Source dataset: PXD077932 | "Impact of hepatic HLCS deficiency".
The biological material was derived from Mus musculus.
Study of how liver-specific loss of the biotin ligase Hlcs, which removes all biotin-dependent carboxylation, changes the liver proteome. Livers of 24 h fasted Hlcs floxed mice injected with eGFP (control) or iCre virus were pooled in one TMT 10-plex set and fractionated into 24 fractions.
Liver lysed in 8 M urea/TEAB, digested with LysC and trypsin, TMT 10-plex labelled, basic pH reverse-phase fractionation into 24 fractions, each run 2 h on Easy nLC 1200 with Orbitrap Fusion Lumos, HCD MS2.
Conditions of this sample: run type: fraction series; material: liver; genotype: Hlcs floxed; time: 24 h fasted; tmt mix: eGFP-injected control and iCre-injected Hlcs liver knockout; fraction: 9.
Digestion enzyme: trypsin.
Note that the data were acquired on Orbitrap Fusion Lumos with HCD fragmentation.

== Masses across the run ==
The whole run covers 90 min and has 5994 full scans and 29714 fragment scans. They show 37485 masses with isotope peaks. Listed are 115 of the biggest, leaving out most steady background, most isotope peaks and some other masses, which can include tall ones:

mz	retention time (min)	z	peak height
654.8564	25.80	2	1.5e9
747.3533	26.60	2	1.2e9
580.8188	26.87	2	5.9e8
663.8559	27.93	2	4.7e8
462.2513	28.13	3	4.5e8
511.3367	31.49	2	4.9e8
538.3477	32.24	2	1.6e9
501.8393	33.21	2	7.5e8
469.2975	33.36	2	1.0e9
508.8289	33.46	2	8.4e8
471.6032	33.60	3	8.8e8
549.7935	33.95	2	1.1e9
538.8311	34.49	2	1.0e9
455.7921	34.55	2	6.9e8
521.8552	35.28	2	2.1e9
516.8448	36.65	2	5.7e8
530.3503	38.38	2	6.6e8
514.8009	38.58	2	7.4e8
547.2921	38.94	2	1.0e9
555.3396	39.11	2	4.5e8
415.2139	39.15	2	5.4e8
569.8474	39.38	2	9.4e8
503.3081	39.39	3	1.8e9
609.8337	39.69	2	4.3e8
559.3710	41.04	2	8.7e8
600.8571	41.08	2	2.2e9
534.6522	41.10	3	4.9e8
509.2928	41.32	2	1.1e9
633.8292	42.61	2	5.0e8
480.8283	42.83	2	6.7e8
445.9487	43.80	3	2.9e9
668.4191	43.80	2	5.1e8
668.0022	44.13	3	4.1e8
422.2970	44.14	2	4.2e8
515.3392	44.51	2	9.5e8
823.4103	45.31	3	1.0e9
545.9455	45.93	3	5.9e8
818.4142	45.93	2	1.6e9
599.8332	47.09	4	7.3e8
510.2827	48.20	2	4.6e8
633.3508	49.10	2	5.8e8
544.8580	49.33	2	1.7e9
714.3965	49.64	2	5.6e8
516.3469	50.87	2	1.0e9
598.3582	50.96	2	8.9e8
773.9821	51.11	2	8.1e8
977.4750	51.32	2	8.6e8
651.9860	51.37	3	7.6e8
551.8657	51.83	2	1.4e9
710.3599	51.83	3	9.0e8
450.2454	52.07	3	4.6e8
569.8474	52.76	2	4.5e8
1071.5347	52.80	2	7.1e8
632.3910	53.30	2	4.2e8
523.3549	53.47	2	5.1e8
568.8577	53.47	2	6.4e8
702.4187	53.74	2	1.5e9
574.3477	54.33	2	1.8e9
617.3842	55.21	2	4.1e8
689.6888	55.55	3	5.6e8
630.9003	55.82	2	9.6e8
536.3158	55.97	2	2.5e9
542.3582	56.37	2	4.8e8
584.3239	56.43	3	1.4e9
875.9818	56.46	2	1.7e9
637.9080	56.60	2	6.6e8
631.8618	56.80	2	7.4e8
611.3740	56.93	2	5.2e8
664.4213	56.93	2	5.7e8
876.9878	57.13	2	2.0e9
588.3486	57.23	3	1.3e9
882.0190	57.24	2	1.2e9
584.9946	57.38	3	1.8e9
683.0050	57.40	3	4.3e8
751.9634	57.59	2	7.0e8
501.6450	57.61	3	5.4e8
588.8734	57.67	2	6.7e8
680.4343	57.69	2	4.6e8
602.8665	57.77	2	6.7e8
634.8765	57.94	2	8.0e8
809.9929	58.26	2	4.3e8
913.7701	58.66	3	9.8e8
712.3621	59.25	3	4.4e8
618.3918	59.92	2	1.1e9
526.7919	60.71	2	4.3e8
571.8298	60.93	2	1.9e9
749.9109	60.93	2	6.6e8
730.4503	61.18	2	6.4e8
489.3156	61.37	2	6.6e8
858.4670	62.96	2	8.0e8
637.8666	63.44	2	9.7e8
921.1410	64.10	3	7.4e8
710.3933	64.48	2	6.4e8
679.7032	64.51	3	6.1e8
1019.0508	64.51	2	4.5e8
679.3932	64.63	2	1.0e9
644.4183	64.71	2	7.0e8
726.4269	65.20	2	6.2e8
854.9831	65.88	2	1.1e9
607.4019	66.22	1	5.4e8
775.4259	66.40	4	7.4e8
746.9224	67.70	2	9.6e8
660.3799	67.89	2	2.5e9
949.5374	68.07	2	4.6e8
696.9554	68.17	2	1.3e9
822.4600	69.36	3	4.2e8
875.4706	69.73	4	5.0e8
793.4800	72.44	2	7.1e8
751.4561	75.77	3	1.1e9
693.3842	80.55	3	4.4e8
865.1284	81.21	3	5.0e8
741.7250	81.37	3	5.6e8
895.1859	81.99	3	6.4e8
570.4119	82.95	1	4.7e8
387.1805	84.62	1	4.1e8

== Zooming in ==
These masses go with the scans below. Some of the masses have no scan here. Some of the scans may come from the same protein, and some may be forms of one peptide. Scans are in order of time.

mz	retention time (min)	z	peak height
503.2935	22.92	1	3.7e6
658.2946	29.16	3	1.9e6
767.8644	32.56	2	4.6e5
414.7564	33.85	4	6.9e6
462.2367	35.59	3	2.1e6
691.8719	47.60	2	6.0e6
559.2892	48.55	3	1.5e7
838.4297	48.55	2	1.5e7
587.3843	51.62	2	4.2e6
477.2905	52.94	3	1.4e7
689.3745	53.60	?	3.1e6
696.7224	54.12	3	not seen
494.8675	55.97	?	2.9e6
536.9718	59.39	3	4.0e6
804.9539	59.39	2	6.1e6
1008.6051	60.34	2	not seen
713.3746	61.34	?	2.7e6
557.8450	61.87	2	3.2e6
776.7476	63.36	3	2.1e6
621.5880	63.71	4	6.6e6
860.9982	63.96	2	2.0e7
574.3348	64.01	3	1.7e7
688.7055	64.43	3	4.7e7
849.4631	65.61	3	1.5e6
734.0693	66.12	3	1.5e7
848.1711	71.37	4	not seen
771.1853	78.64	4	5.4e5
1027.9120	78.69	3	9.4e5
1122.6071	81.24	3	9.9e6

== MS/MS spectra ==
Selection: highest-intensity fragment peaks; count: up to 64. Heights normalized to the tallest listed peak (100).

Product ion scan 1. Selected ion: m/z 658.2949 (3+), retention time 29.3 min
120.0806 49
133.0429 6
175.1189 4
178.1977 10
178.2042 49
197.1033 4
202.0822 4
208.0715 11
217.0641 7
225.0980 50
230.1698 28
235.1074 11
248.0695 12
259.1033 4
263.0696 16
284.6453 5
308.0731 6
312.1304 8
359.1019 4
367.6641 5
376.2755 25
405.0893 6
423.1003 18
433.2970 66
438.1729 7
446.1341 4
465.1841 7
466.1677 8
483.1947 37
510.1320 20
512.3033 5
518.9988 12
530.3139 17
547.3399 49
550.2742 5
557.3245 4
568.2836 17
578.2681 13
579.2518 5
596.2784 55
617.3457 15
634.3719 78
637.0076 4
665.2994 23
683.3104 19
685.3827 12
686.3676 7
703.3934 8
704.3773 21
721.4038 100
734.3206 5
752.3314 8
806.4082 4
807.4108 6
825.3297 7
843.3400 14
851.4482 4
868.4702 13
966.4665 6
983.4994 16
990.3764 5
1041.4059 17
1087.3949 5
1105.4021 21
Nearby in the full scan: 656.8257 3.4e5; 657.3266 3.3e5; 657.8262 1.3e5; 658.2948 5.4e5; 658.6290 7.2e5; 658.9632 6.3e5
Proposed peptides:
1) SHSGNISC[+57.0215]M[+15.9949]DFSSNGK[+229.1629] [99%]
Marked peaks:
ion	m/z
Imm-F	120.0806
Imm-C(cam)	133.0429
a(2)	197.1033
SN internal	202.0822
b(2)	225.0980
intact tag	230.1698
FS internal	235.1074
SC[+57.0215] internal	248.0695
SGN internal	259.1033
M[+15.9949]D internal	263.0696
C[+57.0215]M[+15.9949] internal	308.0731
b(3)	312.1304
y(1)	376.2755
C[+57.0215]M[+15.9949]D internal	423.1003
y(2)	433.2970
b(5)-H2O	465.1841
b(5)-NH3	466.1677
b(5)	483.1947
SC[+57.0215]M[+15.9949]D internal	510.1320
y(3)-NH3	530.3139
y(3)	547.3399
a(6)	568.2836
b(6)-H2O	578.2681
b(6)-NH3	579.2518
b(6)	596.2784
y(4)-NH3	617.3457
y(4)	634.3719
b(7)-H2O	665.2994
b(7)	683.3104
y(5)-H2O	703.3934
y(5)-NH3	704.3773
y(5)	721.4038
b(8)-H2O	825.3297
b(8)	843.3400
y(6)-NH3	851.4482
y(6)	868.4702
y(7)-NH3	966.4665
y(7)	983.4994
b(9)	990.3764
b(10)-CH4SO	1041.4059
b(10)-H2O	1087.3949
b(10)	1105.4021

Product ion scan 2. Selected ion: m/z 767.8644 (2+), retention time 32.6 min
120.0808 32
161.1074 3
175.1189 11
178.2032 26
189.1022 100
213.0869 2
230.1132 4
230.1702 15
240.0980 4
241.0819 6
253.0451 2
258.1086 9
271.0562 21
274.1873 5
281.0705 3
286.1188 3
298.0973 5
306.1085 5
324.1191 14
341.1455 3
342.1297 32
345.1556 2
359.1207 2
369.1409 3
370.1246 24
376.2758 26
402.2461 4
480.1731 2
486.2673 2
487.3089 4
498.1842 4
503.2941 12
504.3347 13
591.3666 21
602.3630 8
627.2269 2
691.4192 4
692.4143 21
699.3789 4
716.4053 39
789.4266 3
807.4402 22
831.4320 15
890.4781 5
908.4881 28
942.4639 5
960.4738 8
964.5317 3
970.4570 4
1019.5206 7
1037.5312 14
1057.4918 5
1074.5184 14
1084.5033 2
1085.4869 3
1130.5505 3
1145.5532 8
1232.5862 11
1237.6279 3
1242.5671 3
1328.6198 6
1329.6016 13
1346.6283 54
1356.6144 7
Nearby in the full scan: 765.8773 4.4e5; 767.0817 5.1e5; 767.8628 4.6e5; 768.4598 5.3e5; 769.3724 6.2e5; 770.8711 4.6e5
Proposed peptides:
1) C[+57.0215]HSGEC[+57.0215]ISLDK[+229.1629] [55%]
Marked peaks:
ion	m/z
intact tag	230.1702
b(2)	298.0973
y(1)	376.2758
y(4)	691.4192
y(6)	964.5317
y(9)	1237.6279

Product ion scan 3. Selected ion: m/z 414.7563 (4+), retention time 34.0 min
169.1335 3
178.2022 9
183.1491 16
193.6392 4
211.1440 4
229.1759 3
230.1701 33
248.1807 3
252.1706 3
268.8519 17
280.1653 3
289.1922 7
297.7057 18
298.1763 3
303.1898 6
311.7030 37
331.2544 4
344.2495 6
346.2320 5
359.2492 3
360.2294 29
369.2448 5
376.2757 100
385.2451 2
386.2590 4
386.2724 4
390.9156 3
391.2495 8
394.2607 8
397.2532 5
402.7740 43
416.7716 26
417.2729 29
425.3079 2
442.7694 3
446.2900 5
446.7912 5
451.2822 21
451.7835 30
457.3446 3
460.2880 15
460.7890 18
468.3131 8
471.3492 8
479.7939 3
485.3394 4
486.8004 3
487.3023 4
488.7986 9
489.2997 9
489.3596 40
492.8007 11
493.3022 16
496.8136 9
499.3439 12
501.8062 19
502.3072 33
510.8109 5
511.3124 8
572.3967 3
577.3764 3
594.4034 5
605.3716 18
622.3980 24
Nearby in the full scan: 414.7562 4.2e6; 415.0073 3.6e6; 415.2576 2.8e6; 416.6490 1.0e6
Proposed peptides:
1) [+229.1629]-RVHPISTM[+15.9949]IK[+229.1629] [99%]
Marked peaks:
ion	m/z
PI-CO internal	183.1491
b(1)++	193.6392
PI internal	211.1440
intact tag	230.1701
PIS-H2O internal	280.1653
PIS internal	298.1763
b(3)-NH3++	303.1898
b(3)++	311.7030
y(1)-NH3	359.2492
b(4)++	360.2294
y(1)	376.2757
b(1)	386.2724
b(5)++	416.7716
b(6)-H2O++	451.2822
a(2)	457.3446
b(6)++	460.2880
b(2)-NH3	468.3131
y(2)-H2O	471.3492
b(2)	485.3394
y(2)	489.3596
b(7)-H2O++	501.8062
b(7)++	510.8109
y(3)-CH4SO	572.3967
a(3)	594.4034
b(3)-NH3	605.3716
b(3)	622.3980

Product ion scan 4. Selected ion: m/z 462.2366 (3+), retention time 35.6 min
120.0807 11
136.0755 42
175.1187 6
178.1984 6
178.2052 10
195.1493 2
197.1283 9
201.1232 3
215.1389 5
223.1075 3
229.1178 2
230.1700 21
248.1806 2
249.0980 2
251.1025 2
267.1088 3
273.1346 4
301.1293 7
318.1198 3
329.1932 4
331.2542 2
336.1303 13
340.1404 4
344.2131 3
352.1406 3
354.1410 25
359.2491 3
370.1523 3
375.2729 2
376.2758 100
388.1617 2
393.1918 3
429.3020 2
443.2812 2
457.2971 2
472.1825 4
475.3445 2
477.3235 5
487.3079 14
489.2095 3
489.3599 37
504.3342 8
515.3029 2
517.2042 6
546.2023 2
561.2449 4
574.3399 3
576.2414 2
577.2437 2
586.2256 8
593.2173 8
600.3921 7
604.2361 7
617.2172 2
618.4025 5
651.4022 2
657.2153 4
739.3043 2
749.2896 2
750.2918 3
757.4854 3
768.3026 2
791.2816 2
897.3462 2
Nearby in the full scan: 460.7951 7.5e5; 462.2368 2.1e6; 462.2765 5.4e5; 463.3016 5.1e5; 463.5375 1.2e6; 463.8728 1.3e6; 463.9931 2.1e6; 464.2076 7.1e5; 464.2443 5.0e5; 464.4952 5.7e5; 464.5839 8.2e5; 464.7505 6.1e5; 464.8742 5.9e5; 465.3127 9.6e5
Proposed peptides:
1) SEHYSYELK[+229.1629] [99%]
Marked peaks:
ion	m/z
Imm-Y	136.0755
YS-CO internal	223.1075
intact tag	230.1700
EH-H2O internal	249.0980
YS internal	251.1025
EH internal	267.1088
HY-CO internal	273.1346
HY internal	301.1293
b(3)-H2O	336.1303
b(3)	354.1410
y(1)-NH3	359.2491
HYS-H2O internal	370.1523
y(1)	376.2758
HYS internal	388.1617
a(4)	489.2095
y(2)	489.3599
b(4)	517.2042
a(5)	576.2414
b(5)-H2O	586.2256
y(3)-H2O	600.3921
b(5)	604.2361
y(3)	618.4025
b(6)-H2O	749.2896

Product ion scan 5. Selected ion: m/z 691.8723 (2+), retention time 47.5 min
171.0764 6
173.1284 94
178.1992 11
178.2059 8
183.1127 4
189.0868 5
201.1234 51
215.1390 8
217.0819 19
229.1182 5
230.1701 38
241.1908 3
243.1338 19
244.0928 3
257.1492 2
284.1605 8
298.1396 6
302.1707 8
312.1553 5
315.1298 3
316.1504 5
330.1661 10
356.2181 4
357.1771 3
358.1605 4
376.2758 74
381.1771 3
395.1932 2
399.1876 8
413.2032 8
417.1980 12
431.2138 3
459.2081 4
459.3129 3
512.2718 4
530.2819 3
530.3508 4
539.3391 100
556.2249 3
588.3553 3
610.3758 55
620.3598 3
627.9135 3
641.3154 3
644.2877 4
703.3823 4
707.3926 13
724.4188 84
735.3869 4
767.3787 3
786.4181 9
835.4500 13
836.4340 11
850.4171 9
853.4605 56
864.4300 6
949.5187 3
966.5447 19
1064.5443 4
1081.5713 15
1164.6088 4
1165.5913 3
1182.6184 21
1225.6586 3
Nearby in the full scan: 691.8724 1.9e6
Proposed peptides:
1) TVTDLENAYK[+229.1629] [99%]
Marked peaks:
ion	m/z
a(2)	173.1284
b(2)-H2O	183.1127
TD-CO internal	189.0868
b(2)	201.1234
LE-CO internal	215.1390
TD internal	217.0819
DL internal	229.1182
intact tag	230.1701
LE internal	243.1338
EN internal	244.0928
b(3)-H2O	284.1605
VTD-H2O internal	298.1396
b(3)	302.1707
TDL-H2O internal	312.1553
ENA internal	315.1298
VTD internal	316.1504
TDL internal	330.1661
LEN internal	357.1771
DLE internal	358.1605
y(1)	376.2758
b(4)-H2O	399.1876
b(4)	417.1980
TDLE internal	459.2081
b(5)-H2O	512.2718
b(5)	530.2819
y(2)	539.3391
y(3)	610.3758
b(6)-H2O	641.3154
y(4)-NH3	707.3926
y(4)	724.4188
y(5)-H2O	835.4500
y(5)-NH3	836.4340
y(5)	853.4605
y(6)-NH3	949.5187
y(6)	966.5447
y(7)-NH3	1064.5443
y(7)	1081.5713
y(8)-H2O	1164.6088
y(8)-NH3	1165.5913
y(8)	1182.6184

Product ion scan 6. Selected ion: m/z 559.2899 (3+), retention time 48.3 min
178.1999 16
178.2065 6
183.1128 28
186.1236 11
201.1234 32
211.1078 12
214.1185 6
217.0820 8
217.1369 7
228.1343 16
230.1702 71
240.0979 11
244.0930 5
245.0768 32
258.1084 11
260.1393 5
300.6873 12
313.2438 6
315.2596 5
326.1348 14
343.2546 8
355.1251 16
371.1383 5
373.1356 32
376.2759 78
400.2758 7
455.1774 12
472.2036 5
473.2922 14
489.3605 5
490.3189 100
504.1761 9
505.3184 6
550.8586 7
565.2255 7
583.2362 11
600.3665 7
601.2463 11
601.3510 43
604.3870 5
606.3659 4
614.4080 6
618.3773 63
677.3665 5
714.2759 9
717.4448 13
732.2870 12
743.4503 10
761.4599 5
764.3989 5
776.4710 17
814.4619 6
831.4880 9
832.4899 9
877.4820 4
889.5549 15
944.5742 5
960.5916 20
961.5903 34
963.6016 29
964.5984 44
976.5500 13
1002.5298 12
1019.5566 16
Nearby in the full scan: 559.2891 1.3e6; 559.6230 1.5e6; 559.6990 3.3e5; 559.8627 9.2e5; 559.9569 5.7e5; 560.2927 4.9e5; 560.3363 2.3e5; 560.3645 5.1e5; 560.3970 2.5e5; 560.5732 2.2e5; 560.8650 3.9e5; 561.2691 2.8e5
Proposed peptides:
1) EVDEQMLNVQNK[+229.1629] [99%]
Marked peaks:
ion	m/z
NV-CO internal	186.1236
a(2)	201.1234
b(2)-H2O	211.1078
NV internal	214.1185
DE-CO internal	217.0820
LN internal	228.1343
intact tag	230.1702
EQ-H2O internal	240.0979
DE internal	245.0768
EQ internal	258.1084
b(3)-H2O	326.1348
DEQ-H2O internal	355.1251
DEQ internal	373.1356
y(1)	376.2759
b(4)-H2O	455.1774
VDEQ internal	472.2036
y(2)-NH3	473.2922
y(2)	490.3189
DEQM internal	504.1761
b(5)-H2O	583.2362
y(3)-H2O	600.3665
b(5)	601.2463
y(3)-NH3	601.3510
y(3)	618.3773
b(6)-H2O	714.2759
y(4)	717.4448
b(6)	732.2870
y(5)-NH3	814.4619
y(5)	831.4880
y(5) 13C	832.4899
y(6)	944.5742

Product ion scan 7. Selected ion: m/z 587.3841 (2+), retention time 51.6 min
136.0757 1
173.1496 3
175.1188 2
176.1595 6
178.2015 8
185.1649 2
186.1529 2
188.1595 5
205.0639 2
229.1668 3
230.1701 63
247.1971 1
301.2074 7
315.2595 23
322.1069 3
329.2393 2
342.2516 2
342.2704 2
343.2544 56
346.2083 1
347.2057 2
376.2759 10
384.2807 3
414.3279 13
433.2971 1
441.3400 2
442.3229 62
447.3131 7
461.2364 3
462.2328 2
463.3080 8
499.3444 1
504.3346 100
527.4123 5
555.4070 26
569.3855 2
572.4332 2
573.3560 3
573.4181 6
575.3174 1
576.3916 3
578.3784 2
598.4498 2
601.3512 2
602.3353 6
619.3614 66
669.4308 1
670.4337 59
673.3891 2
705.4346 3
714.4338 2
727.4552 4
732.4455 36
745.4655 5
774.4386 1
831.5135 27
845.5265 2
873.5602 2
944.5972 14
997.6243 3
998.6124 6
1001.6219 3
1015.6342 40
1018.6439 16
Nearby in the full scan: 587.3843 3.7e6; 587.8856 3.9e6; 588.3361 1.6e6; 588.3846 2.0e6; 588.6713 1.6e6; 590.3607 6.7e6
Proposed peptides:
1) [+229.1629]-VILDGAK[+229.1629] [99%]
Marked peaks:
ion	m/z
intact tag	230.1701
b(1)	329.2393
y(1)	376.2759
a(2)	414.3279
b(2)	442.3229
y(2)	447.3131
y(3)	504.3346
a(3)	527.4123
b(3)	555.4070
precursor-H2O++	578.3784
y(4)-H2O	601.3512
y(4)-NH3	602.3353
y(4)	619.3614
b(4)	670.4337
y(5)-H2O	714.4338
b(5)	727.4552
y(5)	732.4455
y(6)	845.5265

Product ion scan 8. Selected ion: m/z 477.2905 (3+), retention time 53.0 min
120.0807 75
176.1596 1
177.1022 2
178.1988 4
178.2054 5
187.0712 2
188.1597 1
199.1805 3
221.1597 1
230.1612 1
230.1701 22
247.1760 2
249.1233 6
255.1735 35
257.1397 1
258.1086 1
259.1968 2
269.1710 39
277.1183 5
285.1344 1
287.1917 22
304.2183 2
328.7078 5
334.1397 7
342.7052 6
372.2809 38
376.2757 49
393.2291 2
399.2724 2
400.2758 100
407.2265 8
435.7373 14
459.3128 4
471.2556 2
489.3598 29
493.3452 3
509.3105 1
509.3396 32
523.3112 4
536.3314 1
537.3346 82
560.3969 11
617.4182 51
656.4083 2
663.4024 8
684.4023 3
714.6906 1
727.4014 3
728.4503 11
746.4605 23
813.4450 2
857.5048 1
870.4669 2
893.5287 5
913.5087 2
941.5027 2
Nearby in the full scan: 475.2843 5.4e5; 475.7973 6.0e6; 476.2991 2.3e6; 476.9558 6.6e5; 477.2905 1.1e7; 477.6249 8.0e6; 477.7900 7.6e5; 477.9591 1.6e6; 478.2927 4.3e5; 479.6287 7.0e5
Proposed peptides:
1) [+229.1629]-GLHFEGALK[+229.1629] [99%]
Marked peaks:
ion	m/z
Imm-F	120.0807
EG internal	187.0712
intact tag	230.1701
FE-CO internal	249.1233
HF-CO internal	257.1397
EGA internal	258.1086
a(1)	259.1968
b(3)++	269.1710
FE internal	277.1183
HF internal	285.1344
b(1)	287.1917
FEG internal	334.1397
b(4)++	342.7052
a(2)	372.2809
y(1)	376.2757
b(2)	400.2758
b(5)++	407.2265
b(6)++	435.7373
b(7)++	471.2556
y(2)	489.3598
a(3)	509.3396
b(3)	537.3346
y(3)	560.3969
y(4)	617.4182
a(4)	656.4083
b(4)	684.4023
y(5)-H2O	728.4503
y(5)	746.4605
b(5)	813.4450
b(6)	870.4669
y(6)	893.5287
a(7)	913.5087
b(7)	941.5027

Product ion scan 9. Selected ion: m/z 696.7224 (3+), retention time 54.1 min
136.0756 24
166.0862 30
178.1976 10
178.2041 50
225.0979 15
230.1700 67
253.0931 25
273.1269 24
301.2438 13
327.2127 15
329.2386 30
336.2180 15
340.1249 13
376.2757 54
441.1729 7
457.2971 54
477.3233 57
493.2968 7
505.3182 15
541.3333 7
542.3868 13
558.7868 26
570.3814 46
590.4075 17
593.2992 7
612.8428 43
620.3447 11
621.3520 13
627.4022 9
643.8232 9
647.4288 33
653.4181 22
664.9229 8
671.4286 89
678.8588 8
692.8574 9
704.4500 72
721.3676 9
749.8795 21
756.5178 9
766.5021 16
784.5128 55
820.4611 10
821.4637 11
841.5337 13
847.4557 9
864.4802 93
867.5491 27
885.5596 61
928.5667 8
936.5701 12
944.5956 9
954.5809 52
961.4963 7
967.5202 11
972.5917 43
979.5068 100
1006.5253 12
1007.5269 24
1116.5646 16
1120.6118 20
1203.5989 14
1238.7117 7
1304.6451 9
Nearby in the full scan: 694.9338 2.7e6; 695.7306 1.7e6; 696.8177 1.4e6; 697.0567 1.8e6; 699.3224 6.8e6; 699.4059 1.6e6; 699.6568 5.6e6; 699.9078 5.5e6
Proposed peptides:
1) [+229.1629]-VQITLTSHDC[+57.0215]GGLTK[+229.1629] [99%]
Marked peaks:
ion	m/z
SH internal	225.0979
intact tag	230.1700
HD internal	253.0931
a(1)	301.2438
b(1)	329.2386
SHD internal	340.1249
y(1)	376.2757
TSHD internal	441.1729
b(2)	457.2971
y(2)	477.3233
a(3)	542.3868
y(8)++	558.7868
b(3)	570.3814
y(3)	590.4075
y(9)-H2O++	593.2992
b(9)++	612.8428
y(10)-H2O++	643.8232
y(4)	647.4288
b(4)-H2O	653.4181
b(4)	671.4286
b(10)++	692.8574
y(5)	704.4500
b(11)++	721.3676
b(12)++	749.8795
a(5)	756.5178
b(5)-H2O	766.5021
b(5)	784.5128
y(6)-NH3	847.4557
y(6)	864.4802
b(6)-H2O	867.5491
b(6)	885.5596
a(7)	944.5956
b(7)-H2O	954.5809
y(7)-H2O	961.4963
b(7)	972.5917
y(7)	979.5068
y(8)	1116.5646
y(9)	1203.5989
y(10)	1304.6451

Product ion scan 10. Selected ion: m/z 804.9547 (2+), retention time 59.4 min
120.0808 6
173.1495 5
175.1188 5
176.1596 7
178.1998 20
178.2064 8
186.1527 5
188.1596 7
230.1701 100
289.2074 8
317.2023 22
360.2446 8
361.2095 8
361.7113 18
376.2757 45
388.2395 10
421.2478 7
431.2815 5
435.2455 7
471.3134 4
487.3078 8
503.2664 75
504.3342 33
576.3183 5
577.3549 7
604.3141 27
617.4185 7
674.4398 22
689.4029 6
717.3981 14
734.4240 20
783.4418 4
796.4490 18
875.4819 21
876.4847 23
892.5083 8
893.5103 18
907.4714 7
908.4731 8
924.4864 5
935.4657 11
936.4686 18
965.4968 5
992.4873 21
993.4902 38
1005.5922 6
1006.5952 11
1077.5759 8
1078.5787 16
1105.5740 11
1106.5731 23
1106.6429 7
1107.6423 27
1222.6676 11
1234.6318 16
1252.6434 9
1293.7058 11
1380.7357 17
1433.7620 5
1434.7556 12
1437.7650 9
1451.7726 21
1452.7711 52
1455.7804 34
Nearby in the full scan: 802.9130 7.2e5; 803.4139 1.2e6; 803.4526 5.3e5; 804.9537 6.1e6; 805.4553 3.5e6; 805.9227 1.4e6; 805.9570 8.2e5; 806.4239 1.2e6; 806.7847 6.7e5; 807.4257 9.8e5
Proposed peptides:
1) [+229.1629]-SADTLW[+31.9898]GIQK[+229.1629] [90%]
Marked peaks:
ion	m/z
intact tag	230.1701
a(1)	289.2074
b(1)	317.2023
a(2)	360.2446
y(1)	376.2757
b(2)	388.2395
y(2)-NH3	487.3078
b(3)	503.2664
y(2)	504.3342
a(4)	576.3183
b(4)	604.3141
y(3)	617.4185
y(4)	674.4398
a(5)	689.4029
b(5)	717.3981
y(5)-NH3	875.4819
y(5)-NH3 13C	876.4847
y(5)	892.5083
a(6)	907.4714
a(6) 13C	908.4731
b(6)	935.4657
b(7)	992.4873
y(6)	1005.5922
a(8)	1077.5759
b(8)	1105.5740
y(7)	1106.6429

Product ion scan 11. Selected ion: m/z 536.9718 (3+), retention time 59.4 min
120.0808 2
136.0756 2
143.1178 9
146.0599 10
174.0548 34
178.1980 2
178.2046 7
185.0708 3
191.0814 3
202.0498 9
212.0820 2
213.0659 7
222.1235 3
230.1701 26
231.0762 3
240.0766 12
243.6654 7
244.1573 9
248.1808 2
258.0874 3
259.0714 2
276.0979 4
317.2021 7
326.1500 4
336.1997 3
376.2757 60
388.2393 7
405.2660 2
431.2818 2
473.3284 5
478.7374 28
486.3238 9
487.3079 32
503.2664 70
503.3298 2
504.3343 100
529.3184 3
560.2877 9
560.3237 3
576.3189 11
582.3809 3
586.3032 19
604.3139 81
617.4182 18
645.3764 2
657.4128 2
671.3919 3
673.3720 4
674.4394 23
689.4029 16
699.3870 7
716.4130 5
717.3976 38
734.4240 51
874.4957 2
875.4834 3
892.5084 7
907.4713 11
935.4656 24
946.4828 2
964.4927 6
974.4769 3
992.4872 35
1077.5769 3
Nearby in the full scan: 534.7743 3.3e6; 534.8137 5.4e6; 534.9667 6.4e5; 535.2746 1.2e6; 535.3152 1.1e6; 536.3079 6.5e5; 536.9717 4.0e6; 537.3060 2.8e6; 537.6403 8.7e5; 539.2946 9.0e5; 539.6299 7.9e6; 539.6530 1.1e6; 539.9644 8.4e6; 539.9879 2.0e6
The same neutral mass as scan 10, in a different charge state and at about the same time. Recurring here: that scan's b(5), b(6), b(7), y(1), y(2), y(3), y(4) and y(5).
Proposed peptides:
1) [+229.1629]-SADTLW[+31.9898]GIQK[+229.1629] [90%]
Marked peaks:
ion	m/z
intact tag	230.1701
y(2)-NH3++	244.1573
W[+31.9898]G internal	276.0979
b(1)	317.2021
y(1)	376.2757
b(2)	388.2393
y(2)-H2O	486.3238
y(2)-NH3	487.3079
b(3)	503.2664
y(2)	504.3343
a(4)	576.3189
b(4)-H2O	586.3032
b(4)	604.3139
y(3)	617.4182
y(4)-NH3	657.4128
y(4)	674.4394
a(5)	689.4029
b(5)-H2O	699.3870
b(5)	717.3976
y(5)-NH3	875.4834
y(5)	892.5084
a(6)	907.4713
b(6)	935.4656
a(7)	964.4927
b(7)-H2O	974.4769
b(7)	992.4872

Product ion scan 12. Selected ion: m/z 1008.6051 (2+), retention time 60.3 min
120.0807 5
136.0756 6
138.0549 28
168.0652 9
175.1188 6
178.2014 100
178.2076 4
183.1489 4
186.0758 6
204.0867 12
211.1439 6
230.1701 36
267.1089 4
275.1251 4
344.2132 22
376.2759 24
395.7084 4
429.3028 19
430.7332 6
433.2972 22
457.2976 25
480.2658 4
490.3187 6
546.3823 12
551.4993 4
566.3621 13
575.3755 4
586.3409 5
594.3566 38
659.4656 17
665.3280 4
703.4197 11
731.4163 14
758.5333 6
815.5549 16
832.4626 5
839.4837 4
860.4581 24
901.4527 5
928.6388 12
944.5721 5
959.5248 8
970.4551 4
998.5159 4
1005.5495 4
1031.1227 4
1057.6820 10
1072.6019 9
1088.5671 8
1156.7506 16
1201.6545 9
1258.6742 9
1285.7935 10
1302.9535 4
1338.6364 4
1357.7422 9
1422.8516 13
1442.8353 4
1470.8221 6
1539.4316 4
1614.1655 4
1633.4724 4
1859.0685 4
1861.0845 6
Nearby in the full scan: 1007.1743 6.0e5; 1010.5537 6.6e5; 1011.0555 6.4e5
Proposed peptides:
1) [+229.1629]-NLHHEVELGVLLGK[+229.1629] [99%]
Marked peaks:
ion	m/z
intact tag	230.1701
HE internal	267.1089
HH internal	275.1251
b(1)	344.2132
y(1)	376.2759
a(2)	429.3028
y(2)	433.2972
b(2)	457.2976
y(3)	546.3823
a(3)	566.3621
b(3)	594.3566
y(4)	659.4656
y(11)-NH3++	703.4197
b(4)	731.4163
y(5)	758.5333
y(6)	815.5549
a(5)	832.4626
b(5)	860.4581
y(7)	928.6388
b(6)	959.5248
y(8)	1057.6820
b(7)	1088.5671
y(9)	1156.7506
b(8)	1201.6545
b(9)	1258.6742
y(10)	1285.7935
b(10)	1357.7422
y(11)	1422.8516
a(11)	1442.8353
b(11)	1470.8221

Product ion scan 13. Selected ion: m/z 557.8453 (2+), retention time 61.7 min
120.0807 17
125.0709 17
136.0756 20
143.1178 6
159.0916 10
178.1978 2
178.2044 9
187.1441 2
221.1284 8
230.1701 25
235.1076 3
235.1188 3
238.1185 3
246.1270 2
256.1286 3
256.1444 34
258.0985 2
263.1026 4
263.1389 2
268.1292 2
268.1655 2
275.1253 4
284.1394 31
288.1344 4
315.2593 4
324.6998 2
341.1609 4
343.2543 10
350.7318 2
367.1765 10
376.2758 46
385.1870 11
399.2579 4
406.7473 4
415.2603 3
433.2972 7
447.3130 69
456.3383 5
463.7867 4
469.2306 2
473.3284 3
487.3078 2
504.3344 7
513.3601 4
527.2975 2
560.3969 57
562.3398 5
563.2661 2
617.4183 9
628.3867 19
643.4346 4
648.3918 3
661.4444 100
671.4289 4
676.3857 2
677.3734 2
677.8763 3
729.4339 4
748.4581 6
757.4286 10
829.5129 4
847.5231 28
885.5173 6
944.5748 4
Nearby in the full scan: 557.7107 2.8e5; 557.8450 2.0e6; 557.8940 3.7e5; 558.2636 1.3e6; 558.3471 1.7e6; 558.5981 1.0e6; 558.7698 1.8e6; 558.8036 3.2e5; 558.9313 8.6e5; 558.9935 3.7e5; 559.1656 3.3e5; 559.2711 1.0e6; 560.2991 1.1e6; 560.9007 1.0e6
Proposed peptides:
1) GLPWTLAK[+229.1629] [99%]
Marked peaks:
ion	m/z
a(2)	143.1178
Imm-W	159.0916
intact tag	230.1701
PW-CO internal	256.1444
b(3)	268.1655
PW internal	284.1394
WT internal	288.1344
PWT-H2O internal	367.1765
y(1)	376.2758
PWT internal	385.1870
y(5)-H2O++	415.2603
y(2)	447.3130
y(6)-H2O++	463.7867
y(3)	560.3969
y(4)-H2O	643.4346
y(4)	661.4444
y(5)-H2O	829.5129
y(5)	847.5231
y(6)	944.5748

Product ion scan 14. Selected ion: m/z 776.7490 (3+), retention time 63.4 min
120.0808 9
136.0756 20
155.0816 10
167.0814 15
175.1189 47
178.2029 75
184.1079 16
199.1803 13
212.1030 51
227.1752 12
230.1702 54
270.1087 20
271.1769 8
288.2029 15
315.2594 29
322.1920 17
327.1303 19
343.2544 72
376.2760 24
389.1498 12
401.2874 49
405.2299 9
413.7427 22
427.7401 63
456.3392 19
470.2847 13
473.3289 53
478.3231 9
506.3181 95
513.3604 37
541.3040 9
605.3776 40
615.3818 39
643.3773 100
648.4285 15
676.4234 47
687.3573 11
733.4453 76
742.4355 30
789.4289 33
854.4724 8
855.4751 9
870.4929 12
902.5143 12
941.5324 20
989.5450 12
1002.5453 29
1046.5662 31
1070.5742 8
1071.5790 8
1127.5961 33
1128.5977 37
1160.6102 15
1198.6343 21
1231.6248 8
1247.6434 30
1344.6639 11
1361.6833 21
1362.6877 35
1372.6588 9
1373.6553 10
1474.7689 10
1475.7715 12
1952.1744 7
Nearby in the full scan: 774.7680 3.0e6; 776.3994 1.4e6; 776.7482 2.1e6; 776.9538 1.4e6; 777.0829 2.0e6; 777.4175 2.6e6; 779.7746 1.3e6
Proposed peptides:
1) [+229.1629]-LLGYGPGDQAGEAQHGFLLR [99%]
Marked peaks:
ion	m/z
Imm-F	120.0808
Imm-Y	136.0756
y(1)	175.1189
GPG internal	212.1030
intact tag	230.1702
PGD internal	270.1087
y(2)-NH3	271.1769
y(2)	288.2029
a(1)	315.2594
GPGD internal	327.1303
b(1)	343.2544
y(3)	401.2874
b(2)	456.3392
b(3)	513.3604
y(5)	605.3776
a(4)	648.4285
b(4)	676.4234
b(5)	733.4453
y(6)	742.4355
y(7)	870.4929
y(8)	941.5324
b(8)	1002.5453
y(9)	1070.5742
y(9) 13C	1071.5790
y(10)	1127.5961
y(10) 13C	1128.5977
y(11)	1198.6343

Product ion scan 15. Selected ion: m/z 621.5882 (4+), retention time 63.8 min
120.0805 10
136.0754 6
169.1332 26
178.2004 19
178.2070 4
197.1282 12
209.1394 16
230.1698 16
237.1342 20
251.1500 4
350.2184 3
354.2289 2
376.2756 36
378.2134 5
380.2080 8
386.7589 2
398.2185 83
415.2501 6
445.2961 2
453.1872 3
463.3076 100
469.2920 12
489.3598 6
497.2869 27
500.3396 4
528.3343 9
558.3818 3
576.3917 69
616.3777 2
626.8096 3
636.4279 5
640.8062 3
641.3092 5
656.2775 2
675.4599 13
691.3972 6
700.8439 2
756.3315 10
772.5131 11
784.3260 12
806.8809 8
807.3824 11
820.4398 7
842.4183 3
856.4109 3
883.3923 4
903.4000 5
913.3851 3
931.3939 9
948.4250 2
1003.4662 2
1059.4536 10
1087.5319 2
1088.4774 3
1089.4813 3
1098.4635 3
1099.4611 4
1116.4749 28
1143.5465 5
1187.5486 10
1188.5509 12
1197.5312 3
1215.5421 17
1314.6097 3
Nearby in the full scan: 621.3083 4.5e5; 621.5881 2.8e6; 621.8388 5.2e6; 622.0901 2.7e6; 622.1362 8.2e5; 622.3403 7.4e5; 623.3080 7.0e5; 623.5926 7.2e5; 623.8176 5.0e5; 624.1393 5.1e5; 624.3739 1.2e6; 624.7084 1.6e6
Proposed peptides:
1) FLHVPDTFEGHFQGVPVISK[+229.1629] [99%]
Marked peaks:
ion	m/z
Imm-F	120.0805
VP-CO internal	169.1332
VP internal	197.1282
HV-CO internal	209.1394
intact tag	230.1698
HV internal	237.1342
LH internal	251.1500
LHV internal	350.2184
y(1)	376.2756
b(3)-H2O	380.2080
y(5)++	386.7589
b(3)	398.2185
y(2)-H2O	445.2961
y(2)	463.3076
a(4)	469.2920
b(4)	497.2869
y(3)-H2O	558.3818
y(3)	576.3917
b(11)++	640.8062
b(11)++ 13C	641.3092
y(4)	675.4599
y(5)	772.5131
b(14)++	806.8809
b(14)++ 13C	807.3824
b(15)++	856.4109
b(10)	1143.5465

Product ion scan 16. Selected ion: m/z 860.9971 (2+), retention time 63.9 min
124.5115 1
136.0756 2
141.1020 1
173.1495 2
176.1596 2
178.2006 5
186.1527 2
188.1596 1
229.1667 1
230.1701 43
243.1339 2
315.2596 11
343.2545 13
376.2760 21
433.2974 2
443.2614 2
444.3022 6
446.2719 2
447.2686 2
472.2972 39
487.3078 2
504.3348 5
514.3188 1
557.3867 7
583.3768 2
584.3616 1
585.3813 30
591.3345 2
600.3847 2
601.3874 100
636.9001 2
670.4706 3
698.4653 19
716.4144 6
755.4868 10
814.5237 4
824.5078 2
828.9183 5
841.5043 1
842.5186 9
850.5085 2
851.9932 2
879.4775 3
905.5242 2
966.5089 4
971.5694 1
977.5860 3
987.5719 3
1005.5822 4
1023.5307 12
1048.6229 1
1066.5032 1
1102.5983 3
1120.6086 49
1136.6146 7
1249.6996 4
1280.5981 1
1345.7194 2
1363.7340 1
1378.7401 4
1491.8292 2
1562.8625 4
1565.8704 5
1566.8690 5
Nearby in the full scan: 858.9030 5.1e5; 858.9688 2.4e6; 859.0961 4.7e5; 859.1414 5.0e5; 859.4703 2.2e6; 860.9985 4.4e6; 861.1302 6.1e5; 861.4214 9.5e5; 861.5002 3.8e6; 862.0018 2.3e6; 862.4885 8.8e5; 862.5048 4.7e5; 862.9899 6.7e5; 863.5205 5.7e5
Proposed peptides:
1) [+229.1629]-IELLGSYDPQK[+229.1629] [99%]
Marked peaks:
ion	m/z
Imm-Y	136.0756
intact tag	230.1701
EL internal	243.1339
a(1)	315.2596
b(1)	343.2545
y(1)	376.2760
a(2)	444.3022
b(2)	472.2972
y(2)-NH3	487.3078
y(2)	504.3348
a(3)	557.3867
y(3)-H2O	583.3768
y(3)-NH3	584.3616
b(3)	585.3813
y(3)	601.3874
a(4)	670.4706
b(4)	698.4653
y(4)	716.4144
b(5)	755.4868
a(6)	814.5237
b(6)-H2O	824.5078
b(6)	842.5186
precursor-H2O++	851.9932
y(5)	879.4775
y(6)	966.5089
a(7)	977.5860
b(7)-H2O	987.5719
b(7)	1005.5822
y(7)	1023.5307
b(8)-H2O	1102.5983
b(8)	1120.6086
y(8)	1136.6146
y(9)	1249.6996
b(10)	1345.7194
y(10)	1378.7401

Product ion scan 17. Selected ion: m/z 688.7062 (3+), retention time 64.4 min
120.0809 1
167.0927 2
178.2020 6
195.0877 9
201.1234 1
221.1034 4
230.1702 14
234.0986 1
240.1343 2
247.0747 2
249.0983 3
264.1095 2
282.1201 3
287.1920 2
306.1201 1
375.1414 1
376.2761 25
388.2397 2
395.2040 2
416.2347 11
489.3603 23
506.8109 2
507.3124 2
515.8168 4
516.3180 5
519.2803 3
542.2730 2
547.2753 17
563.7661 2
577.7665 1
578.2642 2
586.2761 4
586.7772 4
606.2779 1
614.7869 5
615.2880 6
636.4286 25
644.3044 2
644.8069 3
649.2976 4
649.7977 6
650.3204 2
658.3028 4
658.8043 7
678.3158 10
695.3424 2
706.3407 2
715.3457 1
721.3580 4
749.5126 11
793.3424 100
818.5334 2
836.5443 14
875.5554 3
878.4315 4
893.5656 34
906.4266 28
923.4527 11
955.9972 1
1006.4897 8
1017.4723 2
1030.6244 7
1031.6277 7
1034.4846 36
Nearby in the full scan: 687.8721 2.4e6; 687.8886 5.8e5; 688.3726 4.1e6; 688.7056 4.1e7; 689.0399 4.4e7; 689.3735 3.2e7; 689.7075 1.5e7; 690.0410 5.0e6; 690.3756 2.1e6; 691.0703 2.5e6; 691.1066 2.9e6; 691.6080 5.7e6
Proposed peptides:
1) [+229.1629]-GEMMDLQHGSLFLK[+229.1629] [99%]
Marked peaks:
ion	m/z
Imm-F	120.0809
HG-CO internal	167.0927
HG internal	195.0877
SL internal	201.1234
intact tag	230.1702
MD internal	247.0747
HGS-H2O internal	264.1095
HGS internal	282.1201
b(1)	287.1920
y(1)	376.2761
a(2)	388.2397
HGSL internal	395.2040
b(2)	416.2347
y(2)	489.3603
y(7)-H2O++	506.8109
y(7)-H2O++ 13C	507.3124
y(7)++	515.8168
y(7)++ 13C	516.3180
a(3)	519.2803
b(3)	547.2753
b(8)-NH3++	577.7665
b(8)++	586.2761
b(8)++ 13C	586.7772
b(9)-NH3++	606.2779
b(9)++	614.7869
b(9)++ 13C	615.2880
y(3)	636.4286
b(10)-H2O++	649.2976
a(4)	650.3204
b(10)++	658.3028
b(4)	678.3158
y(4)	749.5126
b(5)	793.3424
y(5)-H2O	818.5334
y(5)	836.5443
y(6)-H2O	875.5554
a(6)	878.4315
y(6)	893.5656
b(6)	906.4266
a(7)	1006.4897
y(7)	1030.6244
y(7) 13C	1031.6277
b(7)	1034.4846

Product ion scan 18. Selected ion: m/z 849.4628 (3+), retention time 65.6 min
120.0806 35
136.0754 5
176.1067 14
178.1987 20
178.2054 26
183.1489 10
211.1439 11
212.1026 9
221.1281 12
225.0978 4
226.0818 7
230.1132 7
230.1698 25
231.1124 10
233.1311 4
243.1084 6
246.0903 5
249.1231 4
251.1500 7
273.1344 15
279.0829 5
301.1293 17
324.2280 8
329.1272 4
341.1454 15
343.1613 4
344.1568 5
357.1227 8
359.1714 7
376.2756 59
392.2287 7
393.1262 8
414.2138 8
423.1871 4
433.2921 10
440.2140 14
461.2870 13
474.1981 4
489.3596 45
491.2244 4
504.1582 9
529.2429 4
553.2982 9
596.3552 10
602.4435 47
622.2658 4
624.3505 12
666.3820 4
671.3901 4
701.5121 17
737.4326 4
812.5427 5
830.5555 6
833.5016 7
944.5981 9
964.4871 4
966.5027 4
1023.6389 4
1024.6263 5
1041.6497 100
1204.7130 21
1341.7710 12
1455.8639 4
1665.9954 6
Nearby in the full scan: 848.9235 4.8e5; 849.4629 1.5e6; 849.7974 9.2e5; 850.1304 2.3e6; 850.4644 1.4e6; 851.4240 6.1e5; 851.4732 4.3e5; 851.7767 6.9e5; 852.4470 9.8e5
Proposed peptides:
1) FTQNMM[+15.9949]LPIIHYPNEVIIK[+229.1629] [90%]
Marked peaks:
ion	m/z
Imm-F	120.0806
Imm-Y	136.0754
LP-CO internal	183.1489
LP internal	211.1439
PN internal	212.1026
a(2)	221.1281
TQ internal	230.1132
intact tag	230.1698
b(2)-H2O	231.1124
QN internal	243.1084
NM internal	246.0903
b(2)	249.1231
IH internal	251.1500
HY-CO internal	273.1344
MM[+15.9949] internal	279.0829
HY internal	301.1293
LPI internal	324.2280
PNE internal	341.1454
NEV internal	343.1613
TQN internal	344.1568
b(3)-H2O	359.1714
y(1)	376.2756
NMM[+15.9949] internal	393.1262
IHY internal	414.2138
PNEV internal	440.2140
PIIH internal	461.2870
b(4)-NH3	474.1981
y(2)	489.3596
b(4)	491.2244
PNEVI internal	553.2982
y(3)	602.4435
b(5)	622.2658
PIIHY internal	624.3505
PNEVII internal	666.3820
y(9)++	671.3901
y(4)	701.5121
y(5)-H2O	812.5427
y(5)	830.5555
y(6)	944.5981
y(7)-H2O	1023.6389
y(7)-NH3	1024.6263
y(7)	1041.6497
y(8)	1204.7130
y(9)	1341.7710

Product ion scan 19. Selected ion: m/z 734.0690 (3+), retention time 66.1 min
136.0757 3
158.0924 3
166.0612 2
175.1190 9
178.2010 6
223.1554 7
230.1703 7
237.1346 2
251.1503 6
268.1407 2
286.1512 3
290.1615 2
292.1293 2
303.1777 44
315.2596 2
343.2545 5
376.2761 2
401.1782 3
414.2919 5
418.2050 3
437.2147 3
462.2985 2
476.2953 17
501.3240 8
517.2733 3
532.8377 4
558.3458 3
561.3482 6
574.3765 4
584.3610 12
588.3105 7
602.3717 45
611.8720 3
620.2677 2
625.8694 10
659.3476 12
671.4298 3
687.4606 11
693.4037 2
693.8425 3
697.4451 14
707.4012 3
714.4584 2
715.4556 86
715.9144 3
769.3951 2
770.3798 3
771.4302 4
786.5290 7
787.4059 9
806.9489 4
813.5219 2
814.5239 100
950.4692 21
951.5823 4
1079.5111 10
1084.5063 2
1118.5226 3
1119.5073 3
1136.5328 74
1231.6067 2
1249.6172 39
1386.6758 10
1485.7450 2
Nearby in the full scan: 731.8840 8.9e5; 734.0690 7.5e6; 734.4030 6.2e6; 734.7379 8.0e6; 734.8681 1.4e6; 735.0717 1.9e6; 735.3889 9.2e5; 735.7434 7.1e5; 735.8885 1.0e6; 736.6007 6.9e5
Proposed peptides:
1) [+229.1629]-LASTLVHLGEYQAAVDGAR [99%]
Marked peaks:
ion	m/z
Imm-Y	136.0757
y(1)-NH3	158.0924
y(1)	175.1190
HL-CO internal	223.1554
intact tag	230.1703
VH internal	237.1346
HL internal	251.1503
y(3)-NH3	286.1512
YQ internal	292.1293
y(3)	303.1777
a(1)	315.2596
b(1)	343.2545
y(4)-NH3	401.1782
b(2)	414.2919
y(4)	418.2050
HLGE internal	437.2147
b(7)++	476.2953
b(3)	501.3240
y(5)	517.2733
b(8)++	532.8377
b(9)++	561.3482
a(4)	574.3765
b(4)-H2O	584.3610
y(6)	588.3105
b(4)	602.3717
b(10)++	625.8694
y(7)	659.3476
a(5)	687.4606
y(13)++	693.8425
b(5)-H2O	697.4451
b(11)++	707.4012
b(5)	715.4556
y(8)-H2O	769.3951
y(8)-NH3	770.3798
b(12)++	771.4302
a(6)	786.5290
y(8)	787.4059
b(13)++	806.9489
b(6)	814.5239
y(9)	950.4692
b(7)	951.5823
y(10)	1079.5111
y(11)-H2O	1118.5226
y(11)-NH3	1119.5073
y(11)	1136.5328
y(12)-H2O	1231.6067
y(12)	1249.6172
y(13)	1386.6758
y(14)	1485.7450

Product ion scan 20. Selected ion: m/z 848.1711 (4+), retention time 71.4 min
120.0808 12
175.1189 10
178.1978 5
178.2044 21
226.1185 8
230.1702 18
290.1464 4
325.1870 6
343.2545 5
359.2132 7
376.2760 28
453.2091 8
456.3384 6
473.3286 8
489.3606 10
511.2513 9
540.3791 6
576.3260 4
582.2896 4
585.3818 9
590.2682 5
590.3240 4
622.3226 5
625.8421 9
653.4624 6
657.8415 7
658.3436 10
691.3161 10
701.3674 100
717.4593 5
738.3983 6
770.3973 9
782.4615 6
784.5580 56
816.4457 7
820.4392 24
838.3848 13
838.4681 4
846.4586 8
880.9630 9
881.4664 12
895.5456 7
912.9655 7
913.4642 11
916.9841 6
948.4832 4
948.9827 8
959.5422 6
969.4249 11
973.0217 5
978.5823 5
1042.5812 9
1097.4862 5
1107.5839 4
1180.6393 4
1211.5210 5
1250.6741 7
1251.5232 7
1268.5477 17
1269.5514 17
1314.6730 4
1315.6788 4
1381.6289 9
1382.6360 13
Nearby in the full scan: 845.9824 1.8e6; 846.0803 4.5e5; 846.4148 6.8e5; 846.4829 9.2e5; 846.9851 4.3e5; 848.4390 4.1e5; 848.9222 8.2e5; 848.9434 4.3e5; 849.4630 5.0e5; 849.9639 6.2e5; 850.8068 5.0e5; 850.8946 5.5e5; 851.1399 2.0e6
Proposed peptides:
1) [+229.1629]-LLEM[+15.9949]NLM[+15.9949]HAPQVADAILGNQMFTHYDR [99%]
Marked peaks:
ion	m/z
Imm-F	120.0808
y(1)	175.1189
intact tag	230.1702
y(2)	290.1464
PQV internal	325.1870
b(1)	343.2545
y(3)	453.2091
b(2)	456.3384
PQVAD internal	511.2513
PQVADA internal	582.2896
b(3)	585.3818
y(4)	590.2682
b(8)++	622.3226
b(9)++	657.8415
b(9)++ 13C	658.3436
y(5)	691.3161
b(11)++	770.3973
b(5)-CH4SO	782.4615
y(6)	838.3848
b(5)	846.4586
b(6)-CH4SO	895.5456
b(14)++	912.9655
b(14)++ 13C	913.4642
b(15)++	948.4832
b(15)++ 13C	948.9827
b(6)	959.5422
y(7)	969.4249
b(7)-CH4SO	1042.5812
y(8)	1097.4862
y(9)	1211.5210
b(9)-CH4SO	1250.6741
y(10)-NH3	1251.5232
y(10)	1268.5477
y(10) 13C	1269.5514
b(9)	1314.6730
b(9) 13C	1315.6788
y(11)	1381.6289
y(11) 13C	1382.6360

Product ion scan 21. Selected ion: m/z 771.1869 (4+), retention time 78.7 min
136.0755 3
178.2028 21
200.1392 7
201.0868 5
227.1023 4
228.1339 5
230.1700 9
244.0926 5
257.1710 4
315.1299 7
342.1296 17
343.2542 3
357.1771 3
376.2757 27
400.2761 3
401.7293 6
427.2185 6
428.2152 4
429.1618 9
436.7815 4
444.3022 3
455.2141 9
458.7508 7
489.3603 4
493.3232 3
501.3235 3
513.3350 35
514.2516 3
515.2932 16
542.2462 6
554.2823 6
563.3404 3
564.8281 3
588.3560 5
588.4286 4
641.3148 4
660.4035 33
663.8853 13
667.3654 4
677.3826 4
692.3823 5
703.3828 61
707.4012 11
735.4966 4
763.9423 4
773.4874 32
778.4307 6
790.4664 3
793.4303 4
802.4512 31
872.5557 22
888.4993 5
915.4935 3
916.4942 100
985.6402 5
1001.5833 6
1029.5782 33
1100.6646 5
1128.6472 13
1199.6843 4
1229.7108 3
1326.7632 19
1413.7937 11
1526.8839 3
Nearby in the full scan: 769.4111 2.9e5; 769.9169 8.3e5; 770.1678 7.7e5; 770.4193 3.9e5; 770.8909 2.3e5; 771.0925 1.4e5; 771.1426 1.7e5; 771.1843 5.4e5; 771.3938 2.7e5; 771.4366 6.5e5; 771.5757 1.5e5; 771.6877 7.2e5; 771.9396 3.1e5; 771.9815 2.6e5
Proposed peptides:
1) [+229.1629]-LTGSDVNLVAENLLSPEDIVLFHK[+229.1629] [99%]
Marked peaks:
ion	m/z
NL-CO internal	200.1392
AE internal	201.0868
PE internal	227.1023
NL internal	228.1339
intact tag	230.1700
EN internal	244.0926
y(2)++	257.1710
AEN internal	315.1299
PED internal	342.1296
b(1)	343.2542
ENL internal	357.1771
y(1)	376.2757
LSPE internal	427.2185
AENL internal	428.2152
SPED internal	429.1618
y(5)++	436.7815
b(2)	444.3022
PEDI internal	455.2141
y(6)++	493.3232
b(3)	501.3235
y(2)	513.3350
PEDIV internal	554.2823
b(4)	588.3560
y(3)	660.4035
y(9)++	663.8853
PEDIVL internal	667.3654
b(5)	703.3828
y(10)++	707.4012
y(11)++	763.9423
y(4)	773.4874
b(6)	802.4512
y(5)	872.5557
a(7)	888.4993
b(7)	916.4942
y(6)	985.6402
a(8)	1001.5833
b(8)	1029.5782
y(7)	1100.6646
b(9)	1128.6472
b(10)	1199.6843
y(8)	1229.7108
y(9)	1326.7632
y(10)	1413.7937
y(11)	1526.8839

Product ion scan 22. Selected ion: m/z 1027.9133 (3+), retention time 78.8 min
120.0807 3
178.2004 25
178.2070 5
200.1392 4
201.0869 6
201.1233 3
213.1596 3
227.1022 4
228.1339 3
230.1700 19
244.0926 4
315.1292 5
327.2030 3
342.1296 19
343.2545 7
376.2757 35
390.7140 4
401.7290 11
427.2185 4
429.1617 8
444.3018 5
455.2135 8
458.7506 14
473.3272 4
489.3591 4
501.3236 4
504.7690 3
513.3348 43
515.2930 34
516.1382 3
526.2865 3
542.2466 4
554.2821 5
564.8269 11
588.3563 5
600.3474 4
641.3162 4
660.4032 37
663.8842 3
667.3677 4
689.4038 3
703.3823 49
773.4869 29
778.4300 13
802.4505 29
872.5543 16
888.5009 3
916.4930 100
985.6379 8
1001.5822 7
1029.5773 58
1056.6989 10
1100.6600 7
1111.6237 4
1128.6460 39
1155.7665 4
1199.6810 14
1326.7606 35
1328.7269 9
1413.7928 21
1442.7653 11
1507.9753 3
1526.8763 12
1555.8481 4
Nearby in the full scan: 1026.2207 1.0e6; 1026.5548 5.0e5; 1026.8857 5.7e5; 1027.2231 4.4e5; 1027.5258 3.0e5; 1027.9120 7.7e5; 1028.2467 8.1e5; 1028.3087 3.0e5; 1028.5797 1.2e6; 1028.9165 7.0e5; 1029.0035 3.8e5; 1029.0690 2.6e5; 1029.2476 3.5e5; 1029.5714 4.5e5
Same neutral mass as scan 21, at another charge and at about the same time. Recurring here: that scan's y(4), y(5), y(6), y(7), y(9), y(9)++, y(10) and y(11).
Proposed peptides:
1) [+229.1629]-LTGSDVNLVAENLLSPEDIVLFHK[+229.1629] [99%]
Marked peaks:
ion	m/z
Imm-F	120.0807
NL-CO internal	200.1392
AE internal	201.0869
LS internal	201.1233
LV internal	213.1596
PE internal	227.1022
NL internal	228.1339
intact tag	230.1700
EN internal	244.0926
AEN internal	315.1292
VNL internal	327.2030
PED internal	342.1296
b(1)	343.2545
y(1)	376.2757
LSPE internal	427.2185
SPED internal	429.1617
b(2)	444.3018
PEDI internal	455.2135
a(3)	473.3272
b(3)	501.3236
y(2)	513.3348
PEDIV internal	554.2821
b(4)	588.3563
y(3)	660.4032
y(9)++	663.8842
PEDIVL internal	667.3677
b(5)	703.3823
y(4)	773.4869
b(6)	802.4505
y(5)	872.5543
a(7)	888.5009
b(7)	916.4930
y(6)	985.6379
a(8)	1001.5822
b(8)	1029.5773
y(7)	1100.6600
b(9)-NH3	1111.6237
b(9)	1128.6460
b(10)	1199.6810
y(9)	1326.7606
b(11)	1328.7269
y(10)	1413.7928
b(12)	1442.7653
y(11)	1526.8763
b(13)	1555.8481

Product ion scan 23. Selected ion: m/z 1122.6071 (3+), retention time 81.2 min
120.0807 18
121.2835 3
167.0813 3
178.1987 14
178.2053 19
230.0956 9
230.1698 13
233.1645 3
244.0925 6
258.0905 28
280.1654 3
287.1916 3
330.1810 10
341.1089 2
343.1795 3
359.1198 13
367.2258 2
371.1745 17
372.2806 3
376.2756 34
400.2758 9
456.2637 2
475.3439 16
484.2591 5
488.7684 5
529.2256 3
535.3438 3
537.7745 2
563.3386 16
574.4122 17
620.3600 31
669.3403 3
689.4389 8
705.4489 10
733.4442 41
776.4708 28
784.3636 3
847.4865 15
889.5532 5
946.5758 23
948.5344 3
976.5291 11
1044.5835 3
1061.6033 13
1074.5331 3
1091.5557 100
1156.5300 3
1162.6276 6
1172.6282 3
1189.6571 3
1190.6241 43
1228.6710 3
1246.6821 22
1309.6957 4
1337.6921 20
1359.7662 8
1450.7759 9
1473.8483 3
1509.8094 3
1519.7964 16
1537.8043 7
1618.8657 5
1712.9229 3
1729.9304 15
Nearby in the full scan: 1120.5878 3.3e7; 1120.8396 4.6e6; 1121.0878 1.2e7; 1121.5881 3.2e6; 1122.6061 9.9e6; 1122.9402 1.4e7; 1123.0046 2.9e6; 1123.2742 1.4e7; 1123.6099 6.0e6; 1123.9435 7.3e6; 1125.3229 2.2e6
Proposed peptides:
1) [+229.1629]-GLYGINEDVFLSVPC[+57.0215]ILGQN[+0.9840]GISDVVK[+229.1629] [99%]
Marked peaks:
ion	m/z
Imm-F	120.0807
PC[+57.0215]-CO internal	230.0956
intact tag	230.1698
NE internal	244.0925
PC[+57.0215] internal	258.0905
b(1)	287.1916
NED-H2O internal	341.1089
NED internal	359.1198
PC[+57.0215]I internal	371.1745
a(2)	372.2806
y(1)	376.2756
b(2)	400.2758
y(2)	475.3439
PC[+57.0215]IL internal	484.2591
a(3)	535.3438
b(3)	563.3386
y(3)	574.4122
b(4)	620.3600
PC[+57.0215]ILGQ internal	669.3403
y(4)	689.4389
a(5)	705.4489
b(5)	733.4442
y(5)	776.4708
b(6)	847.4865
y(6)	889.5532
y(7)	946.5758
a(7)	948.5344
b(7)	976.5291
y(8)-NH3	1044.5835
y(8)	1061.6033
b(8)-NH3	1074.5331
b(8)	1091.5557
a(9)	1162.6276
y(9)	1189.6571
b(9)	1190.6241
y(10)-H2O	1228.6710
y(10)	1246.6821
a(10)	1309.6957
b(10)	1337.6921
y(11)	1359.7662
b(11)	1450.7759
a(12)	1509.8094
b(12)-H2O	1519.7964
b(12)	1537.8043
b(13)-H2O	1618.8657
y(14)	1729.9304

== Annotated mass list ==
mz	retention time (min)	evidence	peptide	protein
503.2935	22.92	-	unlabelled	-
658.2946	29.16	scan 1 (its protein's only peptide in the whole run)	SHSGNISC[+57.0215]M[+15.9949]DFSSNGK[+229.1629]	Tbl2 (rests on one peptide)
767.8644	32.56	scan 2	C[+57.0215]HSGEC[+57.0215]ISLDK[+229.1629] (uncertain)	Ldlr, if the peptide is right
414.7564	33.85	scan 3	[+229.1629]-RVHPISTM[+15.9949]IK[+229.1629]	Ldha
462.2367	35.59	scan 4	SEHYSYELK[+229.1629]	Hexb
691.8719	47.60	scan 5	TVTDLENAYK[+229.1629]	Hexb
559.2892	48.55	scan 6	EVDEQMLNVQNK[+229.1629]	Tubb4b (or a close relative)
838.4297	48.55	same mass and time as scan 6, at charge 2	EVDEQMLNVQNK[+229.1629]	Tubb4b (or a close relative)
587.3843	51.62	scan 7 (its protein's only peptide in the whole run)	[+229.1629]-VILDGAK[+229.1629]	Jag1 (rests on one peptide)
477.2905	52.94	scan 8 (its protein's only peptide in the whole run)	[+229.1629]-GLHFEGALK[+229.1629]	Dpp9 (rests on one peptide)
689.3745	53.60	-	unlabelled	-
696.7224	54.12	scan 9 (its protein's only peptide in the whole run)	[+229.1629]-VQITLTSHDC[+57.0215]GGLTK[+229.1629]	Pcbd2 (rests on one peptide)
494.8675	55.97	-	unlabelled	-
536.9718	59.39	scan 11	[+229.1629]-SADTLW[+31.9898]GIQK[+229.1629]	Ldha
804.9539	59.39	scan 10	[+229.1629]-SADTLW[+31.9898]GIQK[+229.1629]	Ldha
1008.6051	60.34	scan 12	[+229.1629]-NLHHEVELGVLLGK[+229.1629]	Fahd1
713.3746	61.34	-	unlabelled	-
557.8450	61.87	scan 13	GLPWTLAK[+229.1629]	Fahd1
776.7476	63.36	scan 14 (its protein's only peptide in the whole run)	[+229.1629]-LLGYGPGDQAGEAQHGFLLR	Cmpk2 (rests on one peptide)
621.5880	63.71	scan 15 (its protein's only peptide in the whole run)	FLHVPDTFEGHFQGVPVISK[+229.1629]	Itih2 (rests on one peptide)
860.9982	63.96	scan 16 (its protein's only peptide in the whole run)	[+229.1629]-IELLGSYDPQK[+229.1629]	Acp1 (rests on one peptide)
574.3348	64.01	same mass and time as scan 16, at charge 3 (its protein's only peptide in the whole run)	[+229.1629]-IELLGSYDPQK[+229.1629]	Acp1 (rests on one peptide)
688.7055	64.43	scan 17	[+229.1629]-GEMMDLQHGSLFLK[+229.1629]	Ldha
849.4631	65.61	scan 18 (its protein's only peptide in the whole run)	FTQNMM[+15.9949]LPIIHYPNEVIIK[+229.1629]	Rtn4ip1 (rests on one peptide)
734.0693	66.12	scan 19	[+229.1629]-LASTLVHLGEYQAAVDGAR	Cltc
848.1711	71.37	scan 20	[+229.1629]-LLEM[+15.9949]NLM[+15.9949]HAPQVADAILGNQMFTHYDR	Cltc
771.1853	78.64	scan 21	[+229.1629]-LTGSDVNLVAENLLSPEDIVLFHK[+229.1629]	Ldlr
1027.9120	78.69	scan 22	[+229.1629]-LTGSDVNLVAENLLSPEDIVLFHK[+229.1629]	Ldlr
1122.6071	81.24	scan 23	[+229.1629]-GLYGINEDVFLSVPC[+57.0215]ILGQN[+0.9840]GISDVVK[+229.1629]	Ldha

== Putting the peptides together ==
- Scans 3, 10, 11, 17 and 23: 4 peptides of L-lactate dehydrogenase A chain (Ldha, P06151). These scans cover residues 60-73, 269-305 and 319-328 of its 332 residues.
- Scans 4 and 5: 2 peptides of Beta-hexosaminidase subunit beta (Hexb, P20060). These scans cover residues 405-413 and 497-506 of its 536 residues.
- Scans 12 and 13: 2 peptides of Oxaloacetate tautomerase FAHD1, mitochondrial (Fahd1, Q8R0F8). These scans cover residues 64-77 and 113-120 of its 221 residues.
- Scans 19 and 20: 2 peptides of Clathrin heavy chain 1 (Cltc, Q68FD5). These scans cover residues 584-610 and 1227-1245 of its 1675 residues.